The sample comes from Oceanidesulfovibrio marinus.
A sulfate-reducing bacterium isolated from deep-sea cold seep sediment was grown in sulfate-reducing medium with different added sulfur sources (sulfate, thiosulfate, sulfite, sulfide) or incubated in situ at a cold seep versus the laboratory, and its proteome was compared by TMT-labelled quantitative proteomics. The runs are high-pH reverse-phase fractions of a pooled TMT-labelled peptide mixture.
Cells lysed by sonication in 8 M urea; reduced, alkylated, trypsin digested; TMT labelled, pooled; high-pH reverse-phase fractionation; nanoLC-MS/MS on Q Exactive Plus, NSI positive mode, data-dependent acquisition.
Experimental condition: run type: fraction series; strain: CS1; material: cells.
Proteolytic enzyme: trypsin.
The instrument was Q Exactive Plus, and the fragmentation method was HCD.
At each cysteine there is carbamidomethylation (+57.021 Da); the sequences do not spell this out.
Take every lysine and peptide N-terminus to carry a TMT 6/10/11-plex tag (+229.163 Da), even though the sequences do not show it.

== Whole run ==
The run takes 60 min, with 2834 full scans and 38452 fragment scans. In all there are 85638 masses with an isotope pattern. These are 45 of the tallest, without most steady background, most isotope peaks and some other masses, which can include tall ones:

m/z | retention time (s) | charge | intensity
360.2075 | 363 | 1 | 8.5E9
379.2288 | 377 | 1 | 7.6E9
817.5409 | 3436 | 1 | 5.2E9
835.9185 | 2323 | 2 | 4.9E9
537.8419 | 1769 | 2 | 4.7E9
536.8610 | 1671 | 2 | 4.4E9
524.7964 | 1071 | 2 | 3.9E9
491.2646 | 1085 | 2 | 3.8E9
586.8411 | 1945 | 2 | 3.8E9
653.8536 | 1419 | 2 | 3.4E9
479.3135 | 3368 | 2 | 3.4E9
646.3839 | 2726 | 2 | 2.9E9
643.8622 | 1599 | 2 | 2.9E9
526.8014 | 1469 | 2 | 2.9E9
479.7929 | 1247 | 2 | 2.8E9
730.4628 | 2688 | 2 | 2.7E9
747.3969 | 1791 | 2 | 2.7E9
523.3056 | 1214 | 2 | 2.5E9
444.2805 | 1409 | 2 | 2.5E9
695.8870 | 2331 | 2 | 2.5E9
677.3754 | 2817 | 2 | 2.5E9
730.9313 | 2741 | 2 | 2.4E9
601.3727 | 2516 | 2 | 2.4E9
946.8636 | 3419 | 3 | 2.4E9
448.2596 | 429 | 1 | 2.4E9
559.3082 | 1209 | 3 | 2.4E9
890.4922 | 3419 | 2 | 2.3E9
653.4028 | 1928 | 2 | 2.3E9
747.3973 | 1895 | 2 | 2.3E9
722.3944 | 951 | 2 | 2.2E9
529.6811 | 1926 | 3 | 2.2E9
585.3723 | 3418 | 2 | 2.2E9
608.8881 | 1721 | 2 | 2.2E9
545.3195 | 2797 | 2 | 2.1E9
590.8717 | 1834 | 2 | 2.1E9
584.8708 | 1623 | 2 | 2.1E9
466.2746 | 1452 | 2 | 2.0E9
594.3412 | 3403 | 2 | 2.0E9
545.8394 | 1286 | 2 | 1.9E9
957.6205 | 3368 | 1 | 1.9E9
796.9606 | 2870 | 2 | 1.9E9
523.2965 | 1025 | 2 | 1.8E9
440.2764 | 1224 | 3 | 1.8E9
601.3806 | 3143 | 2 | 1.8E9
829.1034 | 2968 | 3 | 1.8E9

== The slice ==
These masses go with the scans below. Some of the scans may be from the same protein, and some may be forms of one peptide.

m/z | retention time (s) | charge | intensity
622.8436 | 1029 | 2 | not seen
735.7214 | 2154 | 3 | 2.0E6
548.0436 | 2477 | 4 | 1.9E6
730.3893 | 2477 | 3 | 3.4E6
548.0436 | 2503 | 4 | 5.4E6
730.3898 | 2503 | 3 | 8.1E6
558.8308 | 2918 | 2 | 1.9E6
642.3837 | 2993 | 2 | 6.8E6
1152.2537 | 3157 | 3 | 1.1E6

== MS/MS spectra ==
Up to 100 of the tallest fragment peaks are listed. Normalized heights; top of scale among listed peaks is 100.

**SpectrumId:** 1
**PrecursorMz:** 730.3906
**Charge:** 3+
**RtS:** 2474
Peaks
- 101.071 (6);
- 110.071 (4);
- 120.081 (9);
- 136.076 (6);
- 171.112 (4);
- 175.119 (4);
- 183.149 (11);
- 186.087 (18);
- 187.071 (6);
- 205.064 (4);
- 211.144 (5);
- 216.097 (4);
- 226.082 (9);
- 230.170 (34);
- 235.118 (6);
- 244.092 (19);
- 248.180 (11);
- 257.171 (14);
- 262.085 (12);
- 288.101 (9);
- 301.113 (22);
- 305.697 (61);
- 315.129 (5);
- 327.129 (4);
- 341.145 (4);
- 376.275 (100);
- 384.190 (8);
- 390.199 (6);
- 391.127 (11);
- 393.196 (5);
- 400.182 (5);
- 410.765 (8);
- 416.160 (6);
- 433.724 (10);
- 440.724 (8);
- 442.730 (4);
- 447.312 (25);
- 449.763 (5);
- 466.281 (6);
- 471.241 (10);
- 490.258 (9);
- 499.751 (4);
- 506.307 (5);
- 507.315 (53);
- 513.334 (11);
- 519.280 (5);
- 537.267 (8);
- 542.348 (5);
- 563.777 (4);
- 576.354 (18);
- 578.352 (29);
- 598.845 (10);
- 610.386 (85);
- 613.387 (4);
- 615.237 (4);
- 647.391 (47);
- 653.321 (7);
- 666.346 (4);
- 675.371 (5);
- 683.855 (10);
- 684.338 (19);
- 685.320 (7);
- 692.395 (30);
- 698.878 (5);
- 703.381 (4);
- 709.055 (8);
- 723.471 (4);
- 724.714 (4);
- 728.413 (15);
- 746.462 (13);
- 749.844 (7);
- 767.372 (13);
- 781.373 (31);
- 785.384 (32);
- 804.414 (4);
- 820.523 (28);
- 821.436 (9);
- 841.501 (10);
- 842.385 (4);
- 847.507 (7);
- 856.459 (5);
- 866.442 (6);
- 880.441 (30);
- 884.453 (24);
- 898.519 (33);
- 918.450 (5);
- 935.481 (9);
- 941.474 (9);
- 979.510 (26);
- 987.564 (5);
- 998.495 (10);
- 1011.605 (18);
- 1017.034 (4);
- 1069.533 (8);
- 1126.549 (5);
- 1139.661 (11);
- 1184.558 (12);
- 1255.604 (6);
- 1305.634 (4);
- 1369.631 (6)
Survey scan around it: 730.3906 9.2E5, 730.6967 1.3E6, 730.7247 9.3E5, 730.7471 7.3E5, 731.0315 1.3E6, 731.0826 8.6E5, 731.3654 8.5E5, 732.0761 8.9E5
Assignments: {"y1": 376.275, "y3": 610.386, "y3^2": 305.697, "tag ion": 230.170, "b5": 781.373, "b6": 880.441, "y5": 820.523, "b7": 979.510, "y2^2": 257.171, "y2": 513.334, "internal M[+15.9949]NE": 391.127, "imm(F)": 120.081, "precursor-CH4SO^3": 709.055, "y5^2": 410.765, "y6-H2O^2": 466.281, "b10": 1369.631, "b3": 519.280, "b8": 1126.549, "y4": 723.471, "b4": 666.346, "b10-CH4SO": 1305.634, "internal NEP": 341.145, "precursor-NH3^3": 724.714, "imm(H)": 110.071}
Top candidate: MSAFDVVM[+15.9949]NEPIPHK (confidence 99%)
Source protein: Phosphoribosylaminoimidazole-succinocarboxamide synthase (purC, A0ABX6NNK1)
Looks chimeric with: CFFTVGGADANENAMK (3+), giving y2 507.315, b2 537.267, y3 578.352, b3 684.338, y4 692.395, b4 785.384, y5 821.436, b5 884.453, y6 935.481, b6 941.474, b7 998.495, b8 1069.533, b9 1184.558, b10 1255.604

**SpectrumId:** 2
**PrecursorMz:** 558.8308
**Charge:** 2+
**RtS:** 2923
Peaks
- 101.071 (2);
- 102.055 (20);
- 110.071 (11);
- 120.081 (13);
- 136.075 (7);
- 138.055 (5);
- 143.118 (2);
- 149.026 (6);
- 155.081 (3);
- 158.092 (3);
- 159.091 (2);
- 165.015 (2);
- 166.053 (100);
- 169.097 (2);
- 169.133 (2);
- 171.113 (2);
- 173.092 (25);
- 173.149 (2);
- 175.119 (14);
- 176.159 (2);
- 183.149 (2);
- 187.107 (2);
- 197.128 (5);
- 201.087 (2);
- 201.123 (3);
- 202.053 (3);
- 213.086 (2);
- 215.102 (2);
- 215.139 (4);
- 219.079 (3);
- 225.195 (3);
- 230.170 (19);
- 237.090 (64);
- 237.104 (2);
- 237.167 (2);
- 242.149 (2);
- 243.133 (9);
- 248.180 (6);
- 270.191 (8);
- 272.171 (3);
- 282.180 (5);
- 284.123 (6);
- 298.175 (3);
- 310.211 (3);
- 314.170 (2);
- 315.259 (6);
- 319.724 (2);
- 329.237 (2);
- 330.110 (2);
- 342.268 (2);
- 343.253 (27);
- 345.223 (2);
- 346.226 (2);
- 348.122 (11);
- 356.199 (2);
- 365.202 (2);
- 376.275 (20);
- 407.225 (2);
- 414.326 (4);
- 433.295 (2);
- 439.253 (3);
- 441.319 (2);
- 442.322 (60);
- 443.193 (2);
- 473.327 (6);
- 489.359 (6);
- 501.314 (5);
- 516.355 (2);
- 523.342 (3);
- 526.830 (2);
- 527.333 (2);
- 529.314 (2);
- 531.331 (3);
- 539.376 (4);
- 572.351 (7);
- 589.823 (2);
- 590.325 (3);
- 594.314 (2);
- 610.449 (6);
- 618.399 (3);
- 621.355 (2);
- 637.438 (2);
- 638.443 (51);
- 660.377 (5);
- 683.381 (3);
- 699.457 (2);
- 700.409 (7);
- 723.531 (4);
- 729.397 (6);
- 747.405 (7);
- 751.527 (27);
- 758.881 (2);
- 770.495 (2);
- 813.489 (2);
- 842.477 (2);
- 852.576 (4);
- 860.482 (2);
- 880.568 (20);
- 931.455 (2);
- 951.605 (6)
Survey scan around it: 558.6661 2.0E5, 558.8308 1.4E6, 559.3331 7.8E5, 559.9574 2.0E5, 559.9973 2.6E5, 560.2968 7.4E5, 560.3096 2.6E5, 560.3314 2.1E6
Assignments: {"y1": 166.053, "y2": 237.090, "b2": 442.322, "b4": 638.443, "b5": 751.527, "b1": 343.253, "y2-CH4SO": 173.092, "imm(E)": 102.055, "b6": 880.568, "tag ion": 230.170, "y3-H2O": 348.122, "internal LE": 243.133, "b7": 951.605, "a1": 315.259, "a4": 610.449, "internal VP": 197.128, "a6": 852.576, "a5": 723.531, "b3": 539.376, "a2": 414.326, "internal LE-CO": 215.139, "internal PVLE": 439.253, "internal PVL": 310.211, "y2-H2O": 219.079, "internal EA": 201.087, "internal VP-CO": 169.133, "internal LEA": 314.170, "precursor-CH4SO^2 M+1": 527.333, "precursor-CH4SO^2": 526.830}
Top candidate: IVPVLEAM[+15.9949] (confidence 99%)
Source protein: Chorismate synthase (aroC, A0ABX6NEE7)

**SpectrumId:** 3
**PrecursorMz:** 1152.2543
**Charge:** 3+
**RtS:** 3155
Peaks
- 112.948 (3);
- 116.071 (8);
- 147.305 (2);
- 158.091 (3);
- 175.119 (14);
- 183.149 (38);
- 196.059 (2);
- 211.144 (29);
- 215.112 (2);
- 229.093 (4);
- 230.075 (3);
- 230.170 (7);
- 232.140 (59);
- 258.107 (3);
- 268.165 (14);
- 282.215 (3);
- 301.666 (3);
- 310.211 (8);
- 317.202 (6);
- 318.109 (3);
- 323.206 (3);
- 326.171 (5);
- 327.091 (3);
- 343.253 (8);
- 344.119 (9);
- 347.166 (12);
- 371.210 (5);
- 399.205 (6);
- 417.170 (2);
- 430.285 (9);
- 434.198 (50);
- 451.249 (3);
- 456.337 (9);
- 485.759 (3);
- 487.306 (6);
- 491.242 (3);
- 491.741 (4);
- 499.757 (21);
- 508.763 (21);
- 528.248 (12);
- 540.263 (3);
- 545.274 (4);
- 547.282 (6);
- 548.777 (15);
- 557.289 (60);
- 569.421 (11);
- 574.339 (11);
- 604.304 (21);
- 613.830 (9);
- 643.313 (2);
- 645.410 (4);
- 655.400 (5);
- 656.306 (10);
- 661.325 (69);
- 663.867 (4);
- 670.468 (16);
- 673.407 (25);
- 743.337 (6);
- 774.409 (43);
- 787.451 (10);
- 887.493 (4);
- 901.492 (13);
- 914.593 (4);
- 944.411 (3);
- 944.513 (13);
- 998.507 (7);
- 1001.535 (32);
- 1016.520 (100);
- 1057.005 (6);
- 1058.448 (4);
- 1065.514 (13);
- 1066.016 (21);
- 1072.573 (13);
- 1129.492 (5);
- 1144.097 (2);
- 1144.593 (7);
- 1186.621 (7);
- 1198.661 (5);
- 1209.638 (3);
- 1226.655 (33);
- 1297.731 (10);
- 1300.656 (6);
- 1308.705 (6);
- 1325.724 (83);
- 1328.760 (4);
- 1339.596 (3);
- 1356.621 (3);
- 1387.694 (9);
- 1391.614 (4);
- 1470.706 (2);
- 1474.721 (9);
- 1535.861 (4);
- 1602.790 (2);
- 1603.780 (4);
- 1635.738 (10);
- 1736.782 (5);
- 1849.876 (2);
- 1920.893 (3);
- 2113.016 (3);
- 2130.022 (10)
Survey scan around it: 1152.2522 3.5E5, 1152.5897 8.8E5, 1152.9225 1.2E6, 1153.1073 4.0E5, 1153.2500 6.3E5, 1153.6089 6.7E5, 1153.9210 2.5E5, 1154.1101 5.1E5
Assignments: {"b8": 1016.520, "b11": 1325.724, "y7": 661.325, "y2": 232.140, "y4": 434.198, "y8": 774.409, "internal PL-CO": 183.149, "b10": 1226.655, "y11": 1001.535, "internal PL": 211.144, "b5": 673.407, "y6": 604.304, "y22^2 M+1": 1066.016, "y1": 175.119, "internal PIG": 268.165, "y10": 944.513, "y22^2": 1065.514, "y12": 1072.573, "b7": 901.492, "y3": 347.166, "internal PIGME": 528.248, "b4": 574.339, "a11": 1297.731, "b6": 787.451, "internal PIGMEQ": 656.306, "y22": 2130.022, "b2": 430.285, "y16": 1474.721, "internal NND": 344.119, "y15": 1387.694, "internal PLV": 310.211, "b8-H2O": 998.507, "tag ion": 230.170, "y13": 1186.621, "y14": 1300.656, "y22-NH3^2": 1057.005, "b3": 487.306, "b1": 317.202, "y5": 547.282, "internal PIGM": 399.205, "b11-NH3": 1308.705, "a10": 1198.661, "internal DPL": 326.171, "b5-H2O": 655.400, "y9": 887.493, "b13": 1535.861, "internal NN": 229.093, "y17 M+1": 1603.780, "a5": 645.410, "y1-NH3": 158.091, "internal EQ": 258.107, "internal ND": 230.075, "internal GME": 318.109, "b10-NH3": 1209.638, "y2-NH3": 215.112, "y17": 1602.790, "y4-NH3": 417.170, "y7-H2O": 643.313}
Top candidate: SLGSVNNDPLVPIGMEQSSNNAGGILGGISDGR (confidence 99%)
Source protein: Chorismate synthase (aroC, A0ABX6NEE7)

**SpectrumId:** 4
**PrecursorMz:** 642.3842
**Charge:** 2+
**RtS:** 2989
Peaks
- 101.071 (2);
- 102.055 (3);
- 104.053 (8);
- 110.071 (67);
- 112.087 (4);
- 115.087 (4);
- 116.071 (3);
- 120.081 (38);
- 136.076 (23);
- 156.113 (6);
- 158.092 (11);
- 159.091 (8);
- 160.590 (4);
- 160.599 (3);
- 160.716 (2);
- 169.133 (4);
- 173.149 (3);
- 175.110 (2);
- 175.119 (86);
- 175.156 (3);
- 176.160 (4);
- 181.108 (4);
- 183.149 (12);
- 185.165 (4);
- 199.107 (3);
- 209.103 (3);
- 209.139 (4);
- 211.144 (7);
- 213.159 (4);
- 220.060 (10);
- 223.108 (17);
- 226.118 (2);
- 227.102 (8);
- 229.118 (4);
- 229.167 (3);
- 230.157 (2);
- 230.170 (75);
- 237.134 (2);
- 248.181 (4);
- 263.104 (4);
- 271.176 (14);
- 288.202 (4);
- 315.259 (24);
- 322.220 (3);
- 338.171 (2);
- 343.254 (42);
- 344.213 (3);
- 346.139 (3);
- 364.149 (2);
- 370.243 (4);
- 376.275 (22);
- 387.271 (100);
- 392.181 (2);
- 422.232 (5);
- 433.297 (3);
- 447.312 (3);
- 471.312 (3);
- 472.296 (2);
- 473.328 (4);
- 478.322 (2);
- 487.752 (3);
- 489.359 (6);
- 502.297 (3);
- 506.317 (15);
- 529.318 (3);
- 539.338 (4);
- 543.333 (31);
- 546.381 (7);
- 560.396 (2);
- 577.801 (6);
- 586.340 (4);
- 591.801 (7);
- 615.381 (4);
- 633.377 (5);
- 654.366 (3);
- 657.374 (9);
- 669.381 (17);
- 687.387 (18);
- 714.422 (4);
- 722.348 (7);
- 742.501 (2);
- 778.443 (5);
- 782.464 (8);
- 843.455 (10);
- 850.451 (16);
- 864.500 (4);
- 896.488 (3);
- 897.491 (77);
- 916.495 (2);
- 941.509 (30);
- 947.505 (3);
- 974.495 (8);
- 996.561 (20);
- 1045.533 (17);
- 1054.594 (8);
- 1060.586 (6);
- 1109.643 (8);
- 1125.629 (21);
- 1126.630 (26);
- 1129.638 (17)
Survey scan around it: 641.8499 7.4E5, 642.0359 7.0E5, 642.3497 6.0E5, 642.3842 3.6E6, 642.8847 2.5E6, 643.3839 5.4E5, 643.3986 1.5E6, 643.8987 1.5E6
Assignments: {"y3": 387.271, "y1": 175.119, "b5": 897.491, "tag ion": 230.170, "b1": 343.254, "y7": 941.509, "a1": 315.259, "imm(Y)": 136.076, "b6": 996.561, "b3": 669.381, "b2": 506.317, "y2-NH3": 271.176, "y1-NH3": 158.092, "b4": 782.464, "b7": 1109.643, "y6": 778.443, "precursor-H2O^2": 633.377, "y3-NH3": 370.243, "imm(R-NH3)": 112.087, "internal VL-CO": 185.165, "y5": 615.381, "internal LD": 229.118, "y2": 288.202, "internal VL": 213.159, "y4": 502.297, "internal YLD": 392.181, "a2": 478.322}
Top candidate: IYYLDVLR (confidence 99%)
Source protein: Acyltransferase 3 domain-containing protein (E8L03_04750, A0ABX6NEQ1)

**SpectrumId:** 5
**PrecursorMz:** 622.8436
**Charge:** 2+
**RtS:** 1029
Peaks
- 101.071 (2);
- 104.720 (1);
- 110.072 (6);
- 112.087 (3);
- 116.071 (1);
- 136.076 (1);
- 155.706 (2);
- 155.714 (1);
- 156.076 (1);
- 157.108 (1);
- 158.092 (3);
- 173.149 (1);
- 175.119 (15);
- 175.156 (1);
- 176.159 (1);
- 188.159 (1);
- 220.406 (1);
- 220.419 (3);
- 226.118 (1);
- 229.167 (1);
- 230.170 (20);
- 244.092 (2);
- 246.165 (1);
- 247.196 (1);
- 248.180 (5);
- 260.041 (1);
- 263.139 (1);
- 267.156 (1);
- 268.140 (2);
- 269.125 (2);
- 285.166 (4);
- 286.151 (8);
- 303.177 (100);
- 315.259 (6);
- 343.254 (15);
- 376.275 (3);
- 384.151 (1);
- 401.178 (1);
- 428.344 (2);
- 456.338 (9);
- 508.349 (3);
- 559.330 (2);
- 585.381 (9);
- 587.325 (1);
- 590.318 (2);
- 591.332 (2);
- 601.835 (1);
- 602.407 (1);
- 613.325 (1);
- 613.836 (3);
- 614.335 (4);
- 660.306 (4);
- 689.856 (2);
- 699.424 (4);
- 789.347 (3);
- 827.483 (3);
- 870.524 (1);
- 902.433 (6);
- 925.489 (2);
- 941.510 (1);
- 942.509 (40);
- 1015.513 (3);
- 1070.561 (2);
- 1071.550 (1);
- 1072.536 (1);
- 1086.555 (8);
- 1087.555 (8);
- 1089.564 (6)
Assignments: {"y2": 303.177, "b6": 942.509, "tag ion": 230.170, "y1": 175.119, "b1": 343.254, "b2": 456.338, "b3": 585.381, "y2-NH3": 286.151, "a1": 315.259, "y7": 902.433, "y5": 660.306, "b4": 699.424, "y2-H2O": 285.166, "precursor-NH3^2": 614.335, "b5": 827.483, "y6": 789.347, "precursor-H2O^2": 613.836, "y1-NH3": 158.092, "imm(R-NH3)": 112.087, "b7": 1070.561, "b6-NH3": 925.489, "a2": 428.344, "imm(Q)": 101.071, "internal EN": 244.092, "y1-H2O": 157.108, "y3-NH3": 401.178}
Top candidate: LIENQDQR (confidence 99%)
Source protein: Chorismate synthase (aroC, A0ABX6NEE7)

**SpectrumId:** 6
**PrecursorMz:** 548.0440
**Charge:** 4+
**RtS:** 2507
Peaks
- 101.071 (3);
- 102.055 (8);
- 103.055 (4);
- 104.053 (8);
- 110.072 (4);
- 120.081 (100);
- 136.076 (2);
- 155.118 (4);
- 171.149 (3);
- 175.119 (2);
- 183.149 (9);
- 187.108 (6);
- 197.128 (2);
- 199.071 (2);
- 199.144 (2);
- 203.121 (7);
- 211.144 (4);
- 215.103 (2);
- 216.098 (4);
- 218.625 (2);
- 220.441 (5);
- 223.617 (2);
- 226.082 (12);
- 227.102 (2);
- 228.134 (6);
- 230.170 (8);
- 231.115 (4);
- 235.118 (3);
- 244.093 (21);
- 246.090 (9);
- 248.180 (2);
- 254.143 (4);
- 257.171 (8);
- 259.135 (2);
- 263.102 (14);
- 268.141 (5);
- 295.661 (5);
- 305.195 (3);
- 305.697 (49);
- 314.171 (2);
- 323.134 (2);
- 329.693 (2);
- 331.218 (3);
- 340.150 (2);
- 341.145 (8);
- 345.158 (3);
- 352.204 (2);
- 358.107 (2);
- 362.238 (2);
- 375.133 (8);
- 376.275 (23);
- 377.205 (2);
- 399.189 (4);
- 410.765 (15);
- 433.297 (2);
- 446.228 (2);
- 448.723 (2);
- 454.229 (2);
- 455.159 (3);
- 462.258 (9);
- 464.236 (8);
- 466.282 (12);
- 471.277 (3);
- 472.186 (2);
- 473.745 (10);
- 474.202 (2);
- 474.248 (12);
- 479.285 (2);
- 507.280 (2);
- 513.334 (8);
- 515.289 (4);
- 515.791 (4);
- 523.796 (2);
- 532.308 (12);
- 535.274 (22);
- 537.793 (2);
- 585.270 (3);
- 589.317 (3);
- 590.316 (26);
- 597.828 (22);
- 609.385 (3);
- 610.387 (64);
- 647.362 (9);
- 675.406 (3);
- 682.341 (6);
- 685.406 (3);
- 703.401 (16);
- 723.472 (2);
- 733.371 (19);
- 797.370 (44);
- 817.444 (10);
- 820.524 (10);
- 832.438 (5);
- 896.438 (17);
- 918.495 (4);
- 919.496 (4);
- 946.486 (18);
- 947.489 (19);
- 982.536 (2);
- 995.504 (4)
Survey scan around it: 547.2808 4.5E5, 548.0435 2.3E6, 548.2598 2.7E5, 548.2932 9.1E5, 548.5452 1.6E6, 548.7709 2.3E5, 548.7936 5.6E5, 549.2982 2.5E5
Same neutral mass as scan 1, in a different charge state. A modification may sit on another residue here, which would move the fragments between the two sites. Recurring here: that scan's y1, y2, y2^2, y3, y3^2, y4, y5 and y5^2.
Assignments: {"imm(F)": 120.081, "y3": 610.387, "y3^2": 305.697, "b5": 797.370, "y1": 376.275, "b3": 535.274, "y8^2": 597.828, "internal NE": 244.093, "b5-CH4SO": 733.371, "b6": 896.438, "y5^2": 410.765, "internal FD": 263.102, "y7^2": 532.308, "y6-H2O^2": 466.282, "internal NE-H2O": 226.082, "y5": 820.524, "y9^2": 647.362, "internal PI-CO": 183.149, "internal MN": 246.090, "y2^2": 257.171, "internal NEP": 341.145, "imm(M)": 104.053, "imm(E)": 102.055, "b2": 464.236, "tag ion": 230.170, "y2": 513.334, "internal MNE": 375.133, "internal VM-CO": 203.121, "b4": 682.341, "internal DV-CO": 187.108, "b6-CH4SO": 832.438, "internal PI": 211.144, "internal NE-CO": 216.098, "imm(H)": 110.072, "b7": 995.504, "internal VM": 231.115, "internal PH": 235.118, "b3-CH4SO": 471.277, "internal VV-CO": 171.149, "internal VMN": 345.158, "y8-NH3^2": 589.317, "internal DV": 215.103, "b1": 377.205, "y4": 723.472, "internal MNEP": 472.186, "y7-NH3^2": 523.796, "internal VMNE": 474.202, "internal EP": 227.102, "a3": 507.280, "y4^2": 362.238, "internal NEPI": 454.229, "b2-H2O": 446.228, "internal VV": 199.144, "internal NEP-H2O": 323.134, "internal DVV": 314.171}
Top candidate: M[+15.9949]SAFDVVMNEPIPHK (confidence 99%)
Source protein: Phosphoribosylaminoimidazole-succinocarboxamide synthase (purC, A0ABX6NNK1)

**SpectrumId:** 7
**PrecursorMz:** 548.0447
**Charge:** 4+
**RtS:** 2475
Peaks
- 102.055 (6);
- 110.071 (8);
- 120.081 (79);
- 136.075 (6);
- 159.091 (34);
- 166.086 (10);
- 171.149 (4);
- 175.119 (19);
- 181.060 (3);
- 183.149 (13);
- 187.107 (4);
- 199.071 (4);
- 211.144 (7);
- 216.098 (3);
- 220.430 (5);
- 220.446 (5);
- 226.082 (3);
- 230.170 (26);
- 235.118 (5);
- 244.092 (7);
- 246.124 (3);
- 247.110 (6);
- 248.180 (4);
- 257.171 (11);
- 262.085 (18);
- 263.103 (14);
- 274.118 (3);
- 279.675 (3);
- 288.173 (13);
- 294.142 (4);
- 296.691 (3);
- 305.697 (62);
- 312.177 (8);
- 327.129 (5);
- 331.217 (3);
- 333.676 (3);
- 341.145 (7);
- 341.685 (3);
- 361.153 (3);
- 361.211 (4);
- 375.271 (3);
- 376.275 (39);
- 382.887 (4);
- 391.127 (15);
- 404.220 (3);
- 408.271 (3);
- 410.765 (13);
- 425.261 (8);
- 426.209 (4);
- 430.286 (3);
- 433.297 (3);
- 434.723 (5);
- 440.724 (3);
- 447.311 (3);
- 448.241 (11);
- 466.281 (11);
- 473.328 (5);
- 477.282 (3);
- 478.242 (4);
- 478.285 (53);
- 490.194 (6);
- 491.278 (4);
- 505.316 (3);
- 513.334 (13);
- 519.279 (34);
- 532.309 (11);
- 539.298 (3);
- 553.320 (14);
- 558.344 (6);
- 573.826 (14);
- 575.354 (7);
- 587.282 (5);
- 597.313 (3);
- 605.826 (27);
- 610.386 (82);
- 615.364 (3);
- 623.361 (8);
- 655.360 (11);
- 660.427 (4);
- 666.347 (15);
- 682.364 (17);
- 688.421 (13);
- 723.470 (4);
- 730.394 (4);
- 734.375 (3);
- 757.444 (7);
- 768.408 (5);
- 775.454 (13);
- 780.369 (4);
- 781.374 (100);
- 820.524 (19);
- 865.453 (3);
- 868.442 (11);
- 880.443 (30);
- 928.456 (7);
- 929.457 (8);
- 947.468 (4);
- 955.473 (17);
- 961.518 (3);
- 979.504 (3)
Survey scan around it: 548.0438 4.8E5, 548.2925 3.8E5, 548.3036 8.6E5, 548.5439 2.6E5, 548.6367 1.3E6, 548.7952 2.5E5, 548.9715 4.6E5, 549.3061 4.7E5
Same neutral mass as scan 1, at another charge and at about the same time. Shared peaks include that scan's y1, y2, y2^2, y3, y3^2, y4, y5 and y5^2.
Assignments: {"b5": 781.374, "y3": 610.386, "imm(F)": 120.081, "y3^2": 305.697, "y1": 376.275, "b3": 519.279, "b6": 880.443, "y8^2": 605.826, "tag ion": 230.170, "y5": 820.524, "internal M[+15.9949]N": 262.085, "b4": 666.347, "internal M[+15.9949]NE": 391.127, "internal FD": 263.103, "y8-CH4SO^2": 573.826, "internal PI-CO": 183.149, "y5^2": 410.765, "y2": 513.334, "y6-H2O^2": 466.281, "y7^2": 532.309, "b2": 448.241, "y9^2": 655.360, "y2^2": 257.171, "imm(H)": 110.071, "y9-CH4SO^2": 623.361, "internal PI": 211.144, "internal NEP": 341.145, "internal NE": 244.092, "imm(E)": 102.055, "internal VM[+15.9949]": 247.110, "internal VM[+15.9949]NE": 490.194, "internal PH": 235.118, "b1": 361.211, "y4": 723.470, "internal VM[+15.9949]N": 361.153, "y8-NH3^2": 597.313, "b7": 979.504, "y8^3": 404.220, "internal NE-H2O": 226.082, "internal NE-CO": 216.098}
Top candidate: MSAFDVVM[+15.9949]NEPIPHK (confidence 99%)
Source protein: Phosphoribosylaminoimidazole-succinocarboxamide synthase (purC, A0ABX6NNK1)
Looks chimeric with: TFPISWEQLHR (3+), giving y1 175.119, y2 312.177, y3 425.261, b2 478.285, y4 553.320, y5 682.364, b4 688.421, b5 775.454, y6 868.442, y7 955.473

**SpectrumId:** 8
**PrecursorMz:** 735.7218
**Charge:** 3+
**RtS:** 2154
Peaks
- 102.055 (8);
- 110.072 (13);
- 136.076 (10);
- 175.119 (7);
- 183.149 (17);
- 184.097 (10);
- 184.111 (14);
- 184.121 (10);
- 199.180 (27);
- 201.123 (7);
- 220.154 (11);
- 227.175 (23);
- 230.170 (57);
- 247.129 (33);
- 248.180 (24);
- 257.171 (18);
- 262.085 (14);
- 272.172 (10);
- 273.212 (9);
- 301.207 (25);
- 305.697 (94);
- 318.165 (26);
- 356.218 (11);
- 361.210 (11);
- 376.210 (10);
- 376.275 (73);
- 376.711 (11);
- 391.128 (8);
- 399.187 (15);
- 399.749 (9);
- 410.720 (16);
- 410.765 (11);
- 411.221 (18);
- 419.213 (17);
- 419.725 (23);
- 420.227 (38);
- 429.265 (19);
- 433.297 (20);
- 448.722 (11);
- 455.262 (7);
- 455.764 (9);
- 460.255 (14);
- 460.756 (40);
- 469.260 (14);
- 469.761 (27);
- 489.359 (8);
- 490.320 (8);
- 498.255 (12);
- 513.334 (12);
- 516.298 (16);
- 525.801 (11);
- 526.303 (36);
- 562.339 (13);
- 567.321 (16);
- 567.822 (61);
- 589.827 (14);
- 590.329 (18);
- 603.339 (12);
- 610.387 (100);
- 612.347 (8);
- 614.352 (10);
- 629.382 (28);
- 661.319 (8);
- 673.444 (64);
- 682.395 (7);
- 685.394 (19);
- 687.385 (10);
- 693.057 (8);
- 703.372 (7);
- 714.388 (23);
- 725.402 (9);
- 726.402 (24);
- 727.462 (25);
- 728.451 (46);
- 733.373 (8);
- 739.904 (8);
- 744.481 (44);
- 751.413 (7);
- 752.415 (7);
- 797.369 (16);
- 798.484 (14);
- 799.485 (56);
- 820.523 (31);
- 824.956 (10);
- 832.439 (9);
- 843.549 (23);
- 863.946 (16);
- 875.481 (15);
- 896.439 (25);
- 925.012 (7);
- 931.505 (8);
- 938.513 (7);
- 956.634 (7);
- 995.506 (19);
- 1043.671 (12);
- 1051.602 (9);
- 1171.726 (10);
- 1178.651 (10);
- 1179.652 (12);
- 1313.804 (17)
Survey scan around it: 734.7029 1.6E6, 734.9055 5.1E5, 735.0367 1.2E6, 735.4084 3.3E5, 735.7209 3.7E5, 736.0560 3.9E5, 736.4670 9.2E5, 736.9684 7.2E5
Relative to scan 1, the neutral mass is about 15.99 Da heavier. Recurring here: that scan's y1, y2, y2^2, y3, y3^2, y5 and y5^2. Moved by the same mass: that scan's b5 to 797.369, b6 to 896.439, b7 to 995.506.
Assignments: {"y3": 610.387, "y3^2": 305.697, "y1": 376.275, "tag ion": 230.170, "y5": 820.523, "b6": 896.439, "precursor-CH4SO^3": 714.388, "b7": 995.506, "y2^2": 257.171, "b5": 797.369, "imm(H)": 110.072, "y2": 513.334, "y5^2": 410.765, "b6-CH4SO": 832.439, "imm(E)": 102.055, "b7-CH4SO": 931.505, "internal M[+15.9949]NE": 391.128, "b5-CH4SO": 733.373}
Top candidate: M[+15.9949]SAFDVVM[+15.9949]NEPIPHK (confidence 99%)
Source protein: Phosphoribosylaminoimidazole-succinocarboxamide synthase (purC, A0ABX6NNK1)
Looks chimeric with: AQSLVAPSLK (2+), giving b2 429.265, y2 489.359, b3 516.298, b4 629.382, y4 673.444, b5 728.451, y5 744.481, b6 799.485, y6 843.549, y7 956.634, y8 1043.671, y9 1171.726

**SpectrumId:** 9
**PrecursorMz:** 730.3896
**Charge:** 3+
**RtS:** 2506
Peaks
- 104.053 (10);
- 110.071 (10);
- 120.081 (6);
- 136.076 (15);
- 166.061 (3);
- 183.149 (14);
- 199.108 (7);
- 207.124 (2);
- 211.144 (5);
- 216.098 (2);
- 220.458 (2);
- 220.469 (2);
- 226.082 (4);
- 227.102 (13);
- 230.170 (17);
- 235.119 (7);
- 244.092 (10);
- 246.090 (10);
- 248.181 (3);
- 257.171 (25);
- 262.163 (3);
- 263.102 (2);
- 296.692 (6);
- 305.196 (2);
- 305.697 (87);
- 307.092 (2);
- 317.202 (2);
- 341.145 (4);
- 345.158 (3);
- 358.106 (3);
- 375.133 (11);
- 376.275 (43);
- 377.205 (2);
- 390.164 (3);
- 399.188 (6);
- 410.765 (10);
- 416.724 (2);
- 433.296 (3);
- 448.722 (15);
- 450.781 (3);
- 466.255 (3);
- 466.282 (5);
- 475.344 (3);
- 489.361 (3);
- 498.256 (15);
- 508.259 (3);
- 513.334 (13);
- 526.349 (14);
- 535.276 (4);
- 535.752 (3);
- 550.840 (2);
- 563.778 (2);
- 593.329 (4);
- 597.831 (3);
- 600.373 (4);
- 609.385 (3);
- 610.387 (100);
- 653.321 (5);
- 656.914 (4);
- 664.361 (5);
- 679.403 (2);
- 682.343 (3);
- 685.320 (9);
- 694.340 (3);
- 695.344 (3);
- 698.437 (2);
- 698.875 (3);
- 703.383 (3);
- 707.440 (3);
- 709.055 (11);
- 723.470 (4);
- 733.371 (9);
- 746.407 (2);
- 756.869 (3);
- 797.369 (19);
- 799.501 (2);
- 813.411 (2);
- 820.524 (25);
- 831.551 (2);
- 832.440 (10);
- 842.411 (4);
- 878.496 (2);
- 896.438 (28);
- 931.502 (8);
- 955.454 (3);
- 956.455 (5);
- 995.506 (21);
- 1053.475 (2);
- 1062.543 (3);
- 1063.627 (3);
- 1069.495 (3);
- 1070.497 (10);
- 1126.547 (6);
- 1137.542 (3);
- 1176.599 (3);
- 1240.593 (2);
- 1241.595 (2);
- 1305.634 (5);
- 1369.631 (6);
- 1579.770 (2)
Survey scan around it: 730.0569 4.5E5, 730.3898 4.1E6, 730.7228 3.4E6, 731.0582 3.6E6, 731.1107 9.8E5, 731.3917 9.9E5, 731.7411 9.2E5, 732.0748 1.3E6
The same neutral mass as scan 6, at another charge and at about the same time. Recurring here: scan 6's y2, y2^2, y3, y3^2, y4, y5, y5^2 and y8^2.
Assignments: {"y3": 610.387, "y3^2": 305.697, "y1": 376.275, "b6": 896.438, "y5": 820.524, "y2^2": 257.171, "b7": 995.506, "b5": 797.369, "tag ion": 230.170, "internal PI-CO": 183.149, "y2": 513.334, "internal EP": 227.102, "precursor-CH4SO^3": 709.055, "internal MNE": 375.133, "imm(M)": 104.053, "imm(H)": 110.071, "b6-CH4SO": 832.440, "y5^2": 410.765, "internal NE": 244.092, "internal MN": 246.090, "b5-CH4SO": 733.371, "b7-CH4SO": 931.502, "internal PH": 235.119, "internal EP-CO": 199.108, "imm(F)": 120.081, "b10": 1369.631, "b8": 1126.547, "internal PI": 211.144, "y6-H2O^2": 466.282, "b10-CH4SO": 1305.634, "internal NE-H2O": 226.082, "b3": 535.276, "y4": 723.470, "internal NEP": 341.145, "b8-CH4SO": 1062.543, "internal VMN": 345.158, "b9-CH4SO": 1176.599, "b4": 682.343, "y8^2": 597.831, "internal PH-CO": 207.124, "b1": 377.205, "b9 M+1": 1241.595, "b9": 1240.593, "internal NE-CO": 216.098, "internal FD": 263.102, "b12": 1579.770}
Top candidate: M[+15.9949]SAFDVVMNEPIPHK (confidence 99%)
Source protein: Phosphoribosylaminoimidazole-succinocarboxamide synthase (purC, A0ABX6NNK1)

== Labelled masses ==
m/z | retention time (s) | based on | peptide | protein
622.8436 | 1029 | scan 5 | LIENQDQR | aroC
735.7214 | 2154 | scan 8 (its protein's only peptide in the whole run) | M[+15.9949]SAFDVVM[+15.9949]NEPIPHK | purC (rests on one peptide)
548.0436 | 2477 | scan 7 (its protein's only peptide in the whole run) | MSAFDVVM[+15.9949]NEPIPHK | purC (rests on one peptide)
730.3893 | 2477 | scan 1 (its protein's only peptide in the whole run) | MSAFDVVM[+15.9949]NEPIPHK | purC (rests on one peptide)
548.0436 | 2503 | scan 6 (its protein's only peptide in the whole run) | M[+15.9949]SAFDVVMNEPIPHK | purC (rests on one peptide)
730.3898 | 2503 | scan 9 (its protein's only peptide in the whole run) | M[+15.9949]SAFDVVMNEPIPHK | purC (rests on one peptide)
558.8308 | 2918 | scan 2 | IVPVLEAM[+15.9949] | aroC
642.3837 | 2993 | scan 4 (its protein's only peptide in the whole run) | IYYLDVLR | Acyltransferase 3 domain-containing protein (A0ABX6NEQ1) (rests on one peptide)
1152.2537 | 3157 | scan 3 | SLGSVNNDPLVPIGMEQSSNNAGGILGGISDGR | aroC

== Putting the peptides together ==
- Scans 2, 3 and 5: 3 peptides of Chorismate synthase (aroC, A0ABX6NEE7). These scans cover residues 85-92, 257-289 and 333-340 of its 359 residues.